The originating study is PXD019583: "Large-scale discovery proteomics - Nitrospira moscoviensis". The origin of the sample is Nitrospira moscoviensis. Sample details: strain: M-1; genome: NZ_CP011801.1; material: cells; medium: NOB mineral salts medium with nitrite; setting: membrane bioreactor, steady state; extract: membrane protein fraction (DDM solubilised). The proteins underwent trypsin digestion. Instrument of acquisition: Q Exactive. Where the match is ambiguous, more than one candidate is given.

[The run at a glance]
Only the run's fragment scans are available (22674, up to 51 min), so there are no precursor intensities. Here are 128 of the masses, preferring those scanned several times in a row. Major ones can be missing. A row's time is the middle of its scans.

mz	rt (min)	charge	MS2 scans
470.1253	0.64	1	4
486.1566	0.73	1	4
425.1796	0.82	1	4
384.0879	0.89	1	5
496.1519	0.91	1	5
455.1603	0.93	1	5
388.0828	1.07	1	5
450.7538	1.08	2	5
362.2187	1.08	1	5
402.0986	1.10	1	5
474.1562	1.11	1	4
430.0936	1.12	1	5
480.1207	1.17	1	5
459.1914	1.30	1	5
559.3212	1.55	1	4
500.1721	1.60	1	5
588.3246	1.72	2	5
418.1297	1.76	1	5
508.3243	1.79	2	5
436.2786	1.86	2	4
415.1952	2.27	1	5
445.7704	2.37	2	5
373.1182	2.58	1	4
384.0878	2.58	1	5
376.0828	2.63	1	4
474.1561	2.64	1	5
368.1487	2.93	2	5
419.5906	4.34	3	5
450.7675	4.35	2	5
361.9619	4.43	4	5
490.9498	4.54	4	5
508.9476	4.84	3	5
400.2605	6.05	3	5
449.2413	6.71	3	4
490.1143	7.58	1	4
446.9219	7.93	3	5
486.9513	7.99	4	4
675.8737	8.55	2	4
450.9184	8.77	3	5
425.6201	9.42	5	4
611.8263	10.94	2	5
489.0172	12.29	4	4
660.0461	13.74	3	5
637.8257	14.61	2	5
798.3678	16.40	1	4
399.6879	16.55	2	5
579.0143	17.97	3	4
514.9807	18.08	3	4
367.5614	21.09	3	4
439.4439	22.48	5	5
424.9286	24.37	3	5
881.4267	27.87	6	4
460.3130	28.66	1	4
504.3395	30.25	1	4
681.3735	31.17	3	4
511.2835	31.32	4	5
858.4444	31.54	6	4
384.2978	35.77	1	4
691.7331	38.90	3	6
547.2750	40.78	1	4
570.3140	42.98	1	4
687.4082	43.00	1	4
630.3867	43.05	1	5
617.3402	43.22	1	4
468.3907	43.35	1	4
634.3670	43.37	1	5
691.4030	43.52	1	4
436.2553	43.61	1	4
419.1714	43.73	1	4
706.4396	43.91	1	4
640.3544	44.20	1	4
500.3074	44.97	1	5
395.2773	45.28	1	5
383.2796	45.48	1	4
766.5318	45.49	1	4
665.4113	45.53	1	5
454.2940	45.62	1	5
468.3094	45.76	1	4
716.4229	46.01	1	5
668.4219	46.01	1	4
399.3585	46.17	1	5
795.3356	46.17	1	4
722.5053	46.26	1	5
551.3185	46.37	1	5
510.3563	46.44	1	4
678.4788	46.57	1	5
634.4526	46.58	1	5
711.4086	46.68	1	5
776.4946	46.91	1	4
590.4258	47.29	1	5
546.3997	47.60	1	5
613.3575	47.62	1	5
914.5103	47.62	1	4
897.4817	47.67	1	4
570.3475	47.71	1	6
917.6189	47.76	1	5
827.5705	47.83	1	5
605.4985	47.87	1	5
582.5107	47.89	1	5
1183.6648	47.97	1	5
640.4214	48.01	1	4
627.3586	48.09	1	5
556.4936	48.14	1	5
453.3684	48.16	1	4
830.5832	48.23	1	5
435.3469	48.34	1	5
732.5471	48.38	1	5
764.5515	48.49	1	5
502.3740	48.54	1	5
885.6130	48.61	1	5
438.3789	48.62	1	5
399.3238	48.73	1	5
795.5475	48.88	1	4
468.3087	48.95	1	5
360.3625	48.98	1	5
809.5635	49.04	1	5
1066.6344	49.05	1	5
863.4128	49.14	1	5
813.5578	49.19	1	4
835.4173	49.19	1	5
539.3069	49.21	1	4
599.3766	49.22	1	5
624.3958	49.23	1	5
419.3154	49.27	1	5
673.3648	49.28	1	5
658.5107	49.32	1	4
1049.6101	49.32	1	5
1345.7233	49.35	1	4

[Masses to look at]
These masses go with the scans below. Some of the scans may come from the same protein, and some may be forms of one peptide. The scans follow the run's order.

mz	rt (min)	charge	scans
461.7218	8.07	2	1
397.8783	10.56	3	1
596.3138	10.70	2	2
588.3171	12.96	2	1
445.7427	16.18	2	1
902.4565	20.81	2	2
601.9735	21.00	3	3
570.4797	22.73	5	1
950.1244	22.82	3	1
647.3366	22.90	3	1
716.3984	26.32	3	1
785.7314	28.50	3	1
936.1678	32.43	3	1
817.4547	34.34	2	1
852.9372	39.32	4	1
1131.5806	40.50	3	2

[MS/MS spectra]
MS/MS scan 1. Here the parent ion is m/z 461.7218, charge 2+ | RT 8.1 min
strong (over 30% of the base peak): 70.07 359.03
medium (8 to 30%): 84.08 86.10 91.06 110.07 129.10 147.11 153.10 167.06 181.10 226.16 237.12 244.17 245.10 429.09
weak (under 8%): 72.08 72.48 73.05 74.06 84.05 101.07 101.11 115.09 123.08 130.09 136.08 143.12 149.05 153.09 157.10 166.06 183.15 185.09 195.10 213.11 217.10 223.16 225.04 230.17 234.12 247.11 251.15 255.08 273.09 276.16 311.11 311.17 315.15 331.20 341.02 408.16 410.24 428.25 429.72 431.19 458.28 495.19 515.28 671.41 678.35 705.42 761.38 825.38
Peptide call: PM(+15.99)YSPSPK (99%)
From: Glutamine synthetase (glnA, A0A0K2G9R8)
Interpreted peaks:
70.07 → imm(P)
84.08 → imm(K-NH3)
101.11 → imm(K)
129.10 → y1-H2O
130.09 → y1-NH3
136.08 → imm(Y)
147.11 → y1
157.10 → int(SP-CO)
181.10 → b2-CH4SO
185.09 → int(SP)
217.10 → a2
226.16 → y2-H2O
244.17 → y2
245.10 → b2
311.11 → int(M(+15.99)Y)
331.20 → y3
408.16 → b3
410.24 → y4-H2O
428.25 → y4
429.72 → precursor-CH4SO++
431.19 → b4-CH4SO
495.19 → b4
515.28 → y5
678.35 → y6
825.38 → y7

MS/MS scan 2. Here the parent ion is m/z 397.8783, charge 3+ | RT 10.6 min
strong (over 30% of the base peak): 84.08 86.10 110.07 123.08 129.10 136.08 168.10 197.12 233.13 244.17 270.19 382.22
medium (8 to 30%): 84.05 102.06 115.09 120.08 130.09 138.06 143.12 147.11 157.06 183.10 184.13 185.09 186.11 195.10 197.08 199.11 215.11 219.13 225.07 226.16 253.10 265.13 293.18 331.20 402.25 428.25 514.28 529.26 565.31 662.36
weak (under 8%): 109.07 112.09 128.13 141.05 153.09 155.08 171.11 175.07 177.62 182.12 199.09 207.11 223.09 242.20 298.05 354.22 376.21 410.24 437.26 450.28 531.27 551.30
Against scan 1, this peptide measures about 269.18 Da heavier. Recurring here: that scan's y1, y2, y3 and y4. Shifted by that mass: scan 1's b2 to 514.28 (b4 here).
Peptide call: RIPM(+15.99)YSPSPK (99%)
From: Glutamine synthetase (glnA, A0A0K2G9R8)
Interpreted peaks:
84.08 → imm(K-NH3)
86.10 → imm(L/I)
112.09 → imm(R-NH3)
129.10 → y1-H2O
130.09 → y1-NH3
136.08 → imm(Y)
147.11 → y1
184.13 → b3++
226.16 → y2-H2O
242.20 → a2
244.17 → y2
270.19 → b2
331.20 → y3
410.24 → y4-H2O
428.25 → y4
450.28 → b4-CH4SO
514.28 → b4

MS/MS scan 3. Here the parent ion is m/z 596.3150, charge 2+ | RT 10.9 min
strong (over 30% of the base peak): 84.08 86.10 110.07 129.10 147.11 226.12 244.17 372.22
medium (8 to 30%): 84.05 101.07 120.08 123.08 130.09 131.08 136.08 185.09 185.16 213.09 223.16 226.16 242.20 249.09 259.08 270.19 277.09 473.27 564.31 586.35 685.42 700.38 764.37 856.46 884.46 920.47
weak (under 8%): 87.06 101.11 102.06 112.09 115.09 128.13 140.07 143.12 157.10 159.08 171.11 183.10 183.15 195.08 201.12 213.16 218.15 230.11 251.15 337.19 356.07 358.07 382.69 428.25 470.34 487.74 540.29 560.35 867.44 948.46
The same neutral mass as scan 2, at another charge and at about the same time. The peaks in common include that scan's b2, y1, y2 and y4.
Peptide call: RIPM(+15.99)YSPSPK (70%); something unlisted (30%)
From: Glutamine synthetase (glnA, A0A0K2G9R8), if the peptide is right
Interpreted peaks:
84.08 → imm(K-NH3)
86.10 → imm(L/I)
101.11 → imm(K)
112.09 → imm(R-NH3)
129.10 → y1-H2O
130.09 → y1-NH3
136.08 → imm(Y)
147.11 → y1
226.16 → y2-H2O
242.20 → a2
244.17 → y2
270.19 → b2
382.69 → b6++
428.25 → y4
564.31 → precursor-CH4SO++
700.38 → b6-CH4SO
884.46 → b8-CH4SO
920.47 → a8
948.46 → b8

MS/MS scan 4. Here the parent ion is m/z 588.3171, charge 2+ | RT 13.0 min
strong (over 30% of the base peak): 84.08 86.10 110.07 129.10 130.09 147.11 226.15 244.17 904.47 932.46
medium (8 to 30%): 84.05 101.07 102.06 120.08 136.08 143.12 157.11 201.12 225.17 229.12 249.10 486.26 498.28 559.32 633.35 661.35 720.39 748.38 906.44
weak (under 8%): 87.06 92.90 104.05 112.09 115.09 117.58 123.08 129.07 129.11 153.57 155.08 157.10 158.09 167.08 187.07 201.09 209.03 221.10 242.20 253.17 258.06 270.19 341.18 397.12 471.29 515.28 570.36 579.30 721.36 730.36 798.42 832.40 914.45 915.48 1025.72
Compared with scan 2, the neutral mass is about 15.99 Da lighter. The peaks in common include that scan's b2, y1 and y2. Moved by the same mass: that scan's b4 to 498.28.
Peptide call: RIPMYSPSPK (99%)
From: Glutamine synthetase (glnA, A0A0K2G9R8)
Interpreted peaks:
84.08 → imm(K-NH3)
86.10 → imm(L/I)
104.05 → imm(M)
112.09 → imm(R-NH3)
129.10 → y1-H2O
129.11 → a1
130.09 → y1-NH3
136.08 → imm(Y)
147.11 → y1
226.15 → y2-H2O
242.20 → a2
244.17 → y2
253.17 → b2-NH3
270.19 → b2
498.28 → b4
515.28 → y5
633.35 → a5
661.35 → b5
720.39 → a6
730.36 → b6-H2O
748.38 → b6
904.47 → a8
906.44 → y8
914.45 → b8-H2O
932.46 → b8

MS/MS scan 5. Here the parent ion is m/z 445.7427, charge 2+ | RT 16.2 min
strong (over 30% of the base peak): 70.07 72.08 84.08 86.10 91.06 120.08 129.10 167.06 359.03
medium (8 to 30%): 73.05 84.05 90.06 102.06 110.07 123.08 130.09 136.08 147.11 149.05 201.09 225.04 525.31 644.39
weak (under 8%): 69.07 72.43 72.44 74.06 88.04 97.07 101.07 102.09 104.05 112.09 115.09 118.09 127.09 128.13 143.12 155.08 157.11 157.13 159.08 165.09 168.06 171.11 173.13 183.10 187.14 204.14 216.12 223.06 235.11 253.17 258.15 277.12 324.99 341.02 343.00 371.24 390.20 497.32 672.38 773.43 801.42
Peptide call: RLTPGFEA (55%); something unlisted (45%)
From: Glutamine synthetase (glnA, A0A0K2G9R8), if the peptide is right
Interpreted peaks:
70.07 → imm(P)
74.06 → imm(T)
84.05 → imm(E-H2O)
86.10 → imm(L/I)
90.06 → y1
102.06 → imm(E)
112.09 → imm(R-NH3)
120.08 → imm(F)
201.09 → y2-H2O
253.17 → b2-NH3
371.24 → b3
497.32 → a5
525.31 → b5
644.39 → a6
672.38 → b6
773.43 → a7
801.42 → b7

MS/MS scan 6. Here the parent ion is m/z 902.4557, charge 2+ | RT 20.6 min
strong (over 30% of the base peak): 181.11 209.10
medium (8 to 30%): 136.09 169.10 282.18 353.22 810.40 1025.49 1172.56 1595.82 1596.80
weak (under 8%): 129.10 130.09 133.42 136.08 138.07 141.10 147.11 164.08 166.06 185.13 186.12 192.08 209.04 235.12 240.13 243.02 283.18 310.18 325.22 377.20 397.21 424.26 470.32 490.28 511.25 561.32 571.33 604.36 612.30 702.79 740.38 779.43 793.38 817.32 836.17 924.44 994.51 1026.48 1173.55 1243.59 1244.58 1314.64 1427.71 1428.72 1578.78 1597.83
Peptide call: HAPALAAFTNPTTNSYK (99%)
From: Glutamine synthetase (glnA, A0A0K2G9R8)
Interpreted peaks:
129.10 → y1-H2O
130.09 → y1-NH3
136.08 → imm(Y)
141.10 → int(AP-CO)
147.11 → y1
169.10 → int(AP)
181.11 → a2
185.13 → int(AL)
209.10 → b2
240.13 → int(APA)
282.18 → int(PAL)
310.18 → y2
353.22 → int(APAL)
377.20 → b4
397.21 → y3
424.26 → int(PALAA)
490.28 → b5
511.25 → y4
561.32 → b6
571.33 → int(PALAAF)
612.30 → y5
779.43 → b8
793.38 → y7-NH3
810.40 → y7
924.44 → y8
994.51 → b10
1025.49 → y9
1172.56 → y10
1243.59 → y11
1314.64 → y12
1427.71 → y13
1428.72 → y13 isotope
1578.78 → y15-NH3
1595.82 → y15

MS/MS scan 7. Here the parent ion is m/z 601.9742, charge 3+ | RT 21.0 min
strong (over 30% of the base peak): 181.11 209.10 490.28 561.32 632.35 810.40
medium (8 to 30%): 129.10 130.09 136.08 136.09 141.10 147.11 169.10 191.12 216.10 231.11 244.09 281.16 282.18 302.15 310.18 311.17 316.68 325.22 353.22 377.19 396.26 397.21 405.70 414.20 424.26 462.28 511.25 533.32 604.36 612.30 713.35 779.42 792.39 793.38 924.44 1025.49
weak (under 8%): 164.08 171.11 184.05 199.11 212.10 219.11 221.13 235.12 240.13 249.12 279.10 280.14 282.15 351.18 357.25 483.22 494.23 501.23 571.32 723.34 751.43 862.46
Same neutral mass as scan 6, at another charge and at about the same time. Recurring here: scan 6's y1, y2, y3, y4, y5, y7, y8 and y9.
Peptide call: HAPALAAFTNPTTNSYK (99%)
From: Glutamine synthetase (glnA, A0A0K2G9R8)
Interpreted peaks:
129.10 → y1-H2O
130.09 → y1-NH3
136.08 → imm(Y)
141.10 → int(AP-CO)
147.11 → y1
169.10 → int(AP)
181.11 → a2
191.12 → int(AF-CO)
199.11 → y3++
209.10 → b2
212.10 → int(NP)
216.10 → int(TN)
219.11 → int(AF)
221.13 → int(FT-CO)
231.11 → int(FT-H2O)
240.13 → int(APA)
249.12 → int(FT)
281.16 → b6++
282.18 → int(PAL)
310.18 → y2
316.68 → b7++
353.22 → int(APAL)
377.19 → b4
397.21 → y3
405.70 → y7++
414.20 → int(TNPT)
424.26 → int(PALAA)
462.28 → a5
490.28 → b5
494.23 → y4-NH3
501.23 → int(PTTNS)
511.25 → y4
533.32 → a6
561.32 → b6
571.32 → int(PALAAF)
604.36 → a7
612.30 → y5
632.35 → b7
713.35 → y6
751.43 → a8
779.42 → b8
792.39 → y7-H2O
810.40 → y7
862.46 → b9-H2O
924.44 → y8
1025.49 → y9

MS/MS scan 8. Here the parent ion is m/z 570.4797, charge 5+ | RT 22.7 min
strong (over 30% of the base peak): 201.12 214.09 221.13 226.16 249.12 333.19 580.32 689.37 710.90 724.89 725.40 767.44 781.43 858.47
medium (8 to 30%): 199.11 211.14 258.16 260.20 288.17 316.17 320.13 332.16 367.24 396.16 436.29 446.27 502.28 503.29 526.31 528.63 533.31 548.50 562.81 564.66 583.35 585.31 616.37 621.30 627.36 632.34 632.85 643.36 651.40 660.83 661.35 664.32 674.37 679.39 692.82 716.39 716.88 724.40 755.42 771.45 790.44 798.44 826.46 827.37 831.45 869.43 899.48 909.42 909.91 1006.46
Peptide call: TVTFM(+15.99)PKPIFGDNGSGM(+15.99)HTHQSIWK (90%)
From: Glutamine synthetase (glnA, A0A0K2G9R8)
Interpreted peaks:
201.12 → b2
258.16 → y4-H2O++
316.17 → y2-NH3
333.19 → y2
446.27 → y3
533.31 → y4
643.36 → y5-H2O
660.83 → y12-CH4SO++
664.32 → y11++
692.82 → y12++
798.44 → y6
827.37 → y15-NH3++
899.48 → y7
909.42 → y16++
909.91 → y16++ isotope

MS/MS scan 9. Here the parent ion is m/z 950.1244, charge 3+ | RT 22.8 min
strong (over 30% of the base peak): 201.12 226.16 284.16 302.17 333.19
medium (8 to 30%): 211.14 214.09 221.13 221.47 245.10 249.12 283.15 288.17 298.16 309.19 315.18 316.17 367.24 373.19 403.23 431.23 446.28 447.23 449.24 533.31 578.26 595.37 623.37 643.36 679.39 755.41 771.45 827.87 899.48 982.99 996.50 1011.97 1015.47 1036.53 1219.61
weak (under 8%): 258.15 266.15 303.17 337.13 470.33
Same neutral mass as scan 8, at another charge and at about the same time. The peaks in common include scan 8's b2, y2, y3, y4 and y7.
Peptide call: TVTFM(+15.99)PKPIFGDNGSGM(+15.99)HTHQSIWK (90%)
From: Glutamine synthetase (glnA, A0A0K2G9R8)
Interpreted peaks:
201.12 → b2
211.14 → int(PI)
221.13 → int(TF-CO)
226.16 → int(PK)
245.10 → int(M(+15.99)P)
249.12 → int(TF)
258.15 → y4-H2O++
284.16 → b3-H2O
302.17 → b3
315.18 → y2-H2O
316.17 → y2-NH3
333.19 → y2
373.19 → int(M(+15.99)PK)
431.23 → b4-H2O
446.28 → y3
449.24 → b4
533.31 → y4
578.26 → b5-H2O
643.36 → y5-H2O
899.48 → y7
1036.53 → y8

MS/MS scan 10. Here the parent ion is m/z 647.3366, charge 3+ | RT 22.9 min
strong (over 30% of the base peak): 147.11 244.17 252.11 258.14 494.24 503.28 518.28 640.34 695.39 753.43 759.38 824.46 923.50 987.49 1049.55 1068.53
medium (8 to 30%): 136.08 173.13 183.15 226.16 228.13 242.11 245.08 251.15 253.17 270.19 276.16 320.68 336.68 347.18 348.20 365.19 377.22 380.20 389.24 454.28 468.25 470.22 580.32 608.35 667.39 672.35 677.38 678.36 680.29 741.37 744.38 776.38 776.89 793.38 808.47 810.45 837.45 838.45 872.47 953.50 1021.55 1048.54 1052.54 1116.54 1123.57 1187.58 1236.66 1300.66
Peptide call: IRTM(+15.99)PGSLDEALHNLEK (99%)
From: Glutamine synthetase (glnA, A0A0K2G9R8)
Interpreted peaks:
147.11 → y1
228.13 → int(NL)
242.11 → int(PGS)
245.08 → int(DE)
251.15 → int(LH)
252.11 → int(HN)
253.17 → b2-NH3
258.14 → y2-H2O
270.19 → b2
276.16 → y2
320.68 → y5++
336.68 → b6++
365.19 → int(LHN)
377.22 → y6++
380.20 → b7++
389.24 → y3
454.28 → b4-CH4SO
468.25 → y8-H2O++
470.22 → int(PGSLD)
494.24 → int(HNLE)
503.28 → y4
518.28 → b4
608.35 → b6-CH4SO
640.34 → y5
672.35 → b6
695.39 → b7-CH4SO
741.37 → b7-H2O
753.43 → y6
759.38 → b7
776.38 → b14++
776.89 → b14++ isotope
808.47 → b8-CH4SO
824.46 → y7
872.47 → b8
923.50 → b9-CH4SO
953.50 → y8
987.49 → b9
1052.54 → b10-CH4SO
1068.53 → y9
1116.54 → b10
1123.57 → b11-CH4SO
1187.58 → b11
1236.66 → b12-CH4SO
1300.66 → b12

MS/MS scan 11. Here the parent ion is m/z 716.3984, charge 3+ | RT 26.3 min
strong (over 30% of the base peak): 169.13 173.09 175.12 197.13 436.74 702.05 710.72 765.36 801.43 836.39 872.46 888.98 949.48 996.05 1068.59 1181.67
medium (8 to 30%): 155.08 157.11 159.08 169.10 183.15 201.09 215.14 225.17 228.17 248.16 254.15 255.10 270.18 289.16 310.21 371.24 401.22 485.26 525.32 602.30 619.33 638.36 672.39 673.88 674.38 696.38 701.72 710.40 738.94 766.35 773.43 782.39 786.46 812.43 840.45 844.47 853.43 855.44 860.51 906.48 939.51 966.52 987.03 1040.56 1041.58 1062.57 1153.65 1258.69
Peptide call: RLTPGFEAPVLLAYSSRNR (99%)
From: Glutamine synthetase (glnA, A0A0K2G9R8)
Interpreted peaks:
155.08 → int(PG)
157.11 → y1-H2O
169.10 → int(AP)
169.13 → int(PV-CO)
173.09 → int(EA-CO)
175.12 → y1
197.13 → int(PV)
201.09 → int(EA)
215.14 → int(LT)
289.16 → y2
310.21 → int(PVL)
371.24 → b3
401.22 → b7++
436.74 → b8++
485.26 → b9++
525.32 → b5
602.30 → y5-NH3
619.33 → y5
638.36 → y11++
672.39 → b6
673.88 → y12++
674.38 → y12++ isotope
710.40 → precursor-H2O+++
710.72 → precursor-NH3+++
765.36 → y6-NH3
773.43 → a7
782.39 → y6
801.43 → b7
836.39 → y7-NH3
840.45 → y15++
844.47 → a8
853.43 → y7
855.44 → b8-NH3
872.46 → b8
888.98 → y16++
939.51 → y17++
949.48 → y8-NH3
966.52 → y8
987.03 → b18++
996.05 → y18++
1062.57 → y9-NH3
1068.59 → b10
1181.67 → b11
1258.69 → y11-NH3

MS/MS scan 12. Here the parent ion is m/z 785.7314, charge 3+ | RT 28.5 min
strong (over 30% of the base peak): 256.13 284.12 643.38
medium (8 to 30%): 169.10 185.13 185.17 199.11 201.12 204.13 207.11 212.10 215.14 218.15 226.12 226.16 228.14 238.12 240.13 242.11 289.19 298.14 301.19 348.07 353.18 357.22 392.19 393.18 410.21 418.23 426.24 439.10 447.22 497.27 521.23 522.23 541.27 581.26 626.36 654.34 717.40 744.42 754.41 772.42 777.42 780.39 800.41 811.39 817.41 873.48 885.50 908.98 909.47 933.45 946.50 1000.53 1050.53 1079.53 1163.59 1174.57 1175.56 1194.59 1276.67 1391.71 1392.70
Peptide call: (+27.99)-INPGEPAEKDLYDLEPKEAAK (85%); something unlisted (15%)
From: Glutamine synthetase (glnA, A0A0K2G9R8)
Interpreted peaks:
169.10 → int(PA)
201.12 → y2-NH3
212.10 → int(NP)
218.15 → y2
226.16 → int(PK)
228.14 → a2
238.12 → b2-H2O
256.13 → b2
284.12 → int(PGE)
289.19 → y3
298.14 → int(EPA)
353.18 → b3
392.19 → b4-H2O
393.18 → b4-NH3
410.21 → b4
418.23 → y4
426.24 → int(PAEK)
497.27 → int(PKEAA)
521.23 → b5-H2O
581.26 → int(PGEPAE)
643.38 → y6
654.34 → int(PAEKDL)
754.41 → y7-H2O
772.42 → y7
885.50 → y8
908.98 → y16++
909.47 → y16++ isotope
1000.53 → y9
1050.53 → y19++
1163.59 → y10
1174.57 → b11-H2O
1175.56 → b11-NH3
1276.67 → y11
1391.71 → y12

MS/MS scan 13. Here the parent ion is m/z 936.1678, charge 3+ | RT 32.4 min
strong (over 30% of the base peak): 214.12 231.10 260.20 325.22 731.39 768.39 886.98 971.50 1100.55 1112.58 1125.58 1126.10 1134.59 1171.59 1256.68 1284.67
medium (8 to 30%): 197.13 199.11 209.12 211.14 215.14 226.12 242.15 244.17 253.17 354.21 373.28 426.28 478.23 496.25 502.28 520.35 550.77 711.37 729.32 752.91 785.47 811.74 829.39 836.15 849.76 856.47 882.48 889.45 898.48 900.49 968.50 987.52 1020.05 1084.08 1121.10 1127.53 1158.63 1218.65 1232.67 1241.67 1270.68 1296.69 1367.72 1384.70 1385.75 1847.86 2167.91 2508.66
Peptide call: IRTMPGSLDEALHNLEKDHQFLLK via the M+1 peak (98%)
From: Glutamine synthetase (glnA, A0A0K2G9R8)
Interpreted peaks:
253.17 → b2-NH3
260.20 → y2
354.21 → b3-NH3
373.28 → y3
502.28 → b4
520.35 → y4
550.77 → b10++
711.37 → b13++
752.91 → y12-NH3++
768.39 → b14++
785.47 → y6
856.47 → b8
882.48 → y7-H2O
889.45 → b16++
900.49 → y7
971.50 → b9
1100.55 → b10
1171.59 → b11
1256.68 → a12
1284.67 → b12
1367.72 → y11-NH3

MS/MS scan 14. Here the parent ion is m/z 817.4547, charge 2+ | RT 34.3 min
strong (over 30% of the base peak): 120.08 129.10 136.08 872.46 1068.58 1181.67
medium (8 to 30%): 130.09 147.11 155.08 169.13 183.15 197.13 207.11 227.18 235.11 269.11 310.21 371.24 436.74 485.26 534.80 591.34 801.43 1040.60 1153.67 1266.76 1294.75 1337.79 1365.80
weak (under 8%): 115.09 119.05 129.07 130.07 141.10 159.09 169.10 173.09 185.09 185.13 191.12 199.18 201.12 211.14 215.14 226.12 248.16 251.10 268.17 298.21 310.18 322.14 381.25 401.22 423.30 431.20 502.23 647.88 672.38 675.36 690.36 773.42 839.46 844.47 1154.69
Compared with scan 11, the neutral mass is about 513.28 Da lighter. The peaks in common include that scan's b6, b7, b7++, b8, b8++, b9++, b10 and b11. Moved by the same mass: that scan's y6 to 269.11 (y2 here).
Peptide call: RLTPGFEAPVLLAYS (99%)
From: Glutamine synthetase (glnA, A0A0K2G9R8)
Interpreted peaks:
120.08 → imm(F)
136.08 → imm(Y)
141.10 → int(AP-CO)
155.08 → int(PG)
169.10 → int(AP)
169.13 → int(PV-CO)
185.13 → int(LA)
197.13 → int(PV)
199.18 → int(LL-CO)
207.11 → int(AY-CO)
215.14 → int(LT)
227.18 → int(LL)
235.11 → int(AY)
251.10 → y2-H2O
268.17 → int(APV)
269.11 → y2
298.21 → int(LLA)
310.21 → int(PVL)
322.14 → y3-H2O
371.24 → b3
381.25 → int(APVL)
401.22 → b7++
423.30 → int(PVLL)
431.20 → int(PGFE)
436.74 → b8++
485.26 → b9++
502.23 → int(PGFEA)
534.80 → b10++
591.34 → b11++
647.88 → b12++
672.38 → b6
801.43 → b7
844.47 → a8
872.46 → b8
1040.60 → a10
1068.58 → b10
1153.67 → a11
1181.67 → b11
1266.76 → a12
1294.75 → b12
1337.79 → a13
1365.80 → b13

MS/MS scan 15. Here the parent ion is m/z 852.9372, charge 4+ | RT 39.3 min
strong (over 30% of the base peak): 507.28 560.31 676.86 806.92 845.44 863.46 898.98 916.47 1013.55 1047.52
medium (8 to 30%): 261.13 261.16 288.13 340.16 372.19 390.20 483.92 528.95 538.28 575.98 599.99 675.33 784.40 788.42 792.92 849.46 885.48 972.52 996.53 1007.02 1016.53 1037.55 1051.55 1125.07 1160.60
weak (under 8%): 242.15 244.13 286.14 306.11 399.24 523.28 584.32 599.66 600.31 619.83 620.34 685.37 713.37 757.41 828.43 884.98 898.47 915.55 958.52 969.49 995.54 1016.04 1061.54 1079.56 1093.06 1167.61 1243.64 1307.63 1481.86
Peptide call: RIEVRFPDPGANPYLAFSAM(+15.99)LMAGLDGIENK (99%)
From: Glutamine synthetase (glnA, A0A0K2G9R8)
Interpreted peaks:
242.15 → int(AGL)
244.13 → y2-NH3
261.13 → int(PY)
261.16 → y2
286.14 → int(GLD)
306.11 → int(SAM(+15.99))
340.16 → int(PGAN)
372.19 → y3-H2O
390.20 → y3
399.24 → b3
483.92 → b13+++
507.28 → b8++
538.28 → b14+++
560.31 → y5
575.98 → b15+++
584.32 → b10++
599.66 → b16+++
619.83 → b11++
675.33 → y6
676.86 → b12++
788.42 → y7
806.92 → b14++
845.44 → y8
863.46 → b15++
898.47 → y9-H2O
898.98 → b16++
916.47 → y9
969.49 → b27+++
972.52 → b17++
995.54 → b8-H2O
996.53 → b8-NH3
1007.02 → b18-H2O++
1013.55 → b8
1047.52 → y10
1051.55 → b19++
1125.07 → b20++
1160.60 → y11
1243.64 → y12-CH4SO
1307.63 → y12

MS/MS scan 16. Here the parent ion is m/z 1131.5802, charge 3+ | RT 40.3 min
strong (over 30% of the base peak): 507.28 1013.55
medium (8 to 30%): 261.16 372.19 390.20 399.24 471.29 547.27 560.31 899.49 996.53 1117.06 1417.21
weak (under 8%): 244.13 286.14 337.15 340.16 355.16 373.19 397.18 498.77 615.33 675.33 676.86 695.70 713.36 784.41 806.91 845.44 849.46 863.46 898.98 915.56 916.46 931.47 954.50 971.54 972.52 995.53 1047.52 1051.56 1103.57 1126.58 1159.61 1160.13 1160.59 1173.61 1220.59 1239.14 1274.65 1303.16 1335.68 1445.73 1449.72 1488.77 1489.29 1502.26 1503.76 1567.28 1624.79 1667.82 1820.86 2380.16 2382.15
Against scan 15, the neutral mass is about 16.00 Da lighter. Recurring here: scan 15's y2, y3, y5, y6, y8, y9, y10 and y11. Moved by the same mass, divided by the ion's charge: scan 15's b20++ to 1117.06.
Peptide call: RIEVRFPDPGANPYLAFSAMLMAGLDGIENK (99%)
From: Glutamine synthetase (glnA, A0A0K2G9R8)
Interpreted peaks:
244.13 → y2-NH3
261.16 → y2
286.14 → int(GLD)
340.16 → int(PGAN)
372.19 → y3-H2O
390.20 → y3
399.24 → b3
498.77 → b8-NH3++
507.28 → b8++
560.31 → y5
675.33 → y6
676.86 → b12++
806.91 → b14++
845.44 → y8
863.46 → b15++
898.98 → b16++
899.49 → b16++ isotope
916.46 → y9
972.52 → b17++
995.53 → b8-H2O
996.53 → b8-NH3
1013.55 → b8
1047.52 → y10
1051.56 → b19++
1117.06 → b20++
1160.59 → y11
1173.61 → b21++
1239.14 → b22++
1274.65 → b23++
1303.16 → b24++
1335.68 → b12-NH3
1417.21 → b26++
1445.73 → b27++
1449.72 → y14
1488.77 → y28-H2O++
1502.26 → b28++
1667.82 → y16
2380.16 → y23

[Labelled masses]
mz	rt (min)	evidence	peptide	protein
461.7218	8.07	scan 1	PM(+15.99)YSPSPK	glnA
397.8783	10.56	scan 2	RIPM(+15.99)YSPSPK	glnA
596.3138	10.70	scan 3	RIPM(+15.99)YSPSPK (uncertain)	glnA, if the peptide is right
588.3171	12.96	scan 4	RIPMYSPSPK	glnA
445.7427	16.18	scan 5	RLTPGFEA (uncertain)	glnA, if the peptide is right
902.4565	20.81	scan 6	HAPALAAFTNPTTNSYK	glnA
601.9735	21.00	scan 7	HAPALAAFTNPTTNSYK	glnA
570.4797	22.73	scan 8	TVTFM(+15.99)PKPIFGDNGSGM(+15.99)HTHQSIWK	glnA
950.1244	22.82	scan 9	TVTFM(+15.99)PKPIFGDNGSGM(+15.99)HTHQSIWK	glnA
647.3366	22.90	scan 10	IRTM(+15.99)PGSLDEALHNLEK	glnA
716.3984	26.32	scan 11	RLTPGFEAPVLLAYSSRNR	glnA
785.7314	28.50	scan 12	(+27.99)-INPGEPAEKDLYDLEPKEAAK	glnA
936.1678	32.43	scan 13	IRTMPGSLDEALHNLEKDHQFLLK via the M+1 peak	glnA
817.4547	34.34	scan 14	RLTPGFEAPVLLAYS	glnA
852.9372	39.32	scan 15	RIEVRFPDPGANPYLAFSAM(+15.99)LMAGLDGIENK	glnA
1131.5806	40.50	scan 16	RIEVRFPDPGANPYLAFSAMLMAGLDGIENK	glnA

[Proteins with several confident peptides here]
- Scans 1, 2, 4, 6, 7, 8, 9, 10, 11, 12, 13, 14, 15 and 16: 10 peptides of Glutamine synthetase (glnA, A0A0K2G9R8). These scans cover residues 251-275, 303-338, 343-352 and 355-430 of its 469 residues. Scans 3 and 5 may belong here too.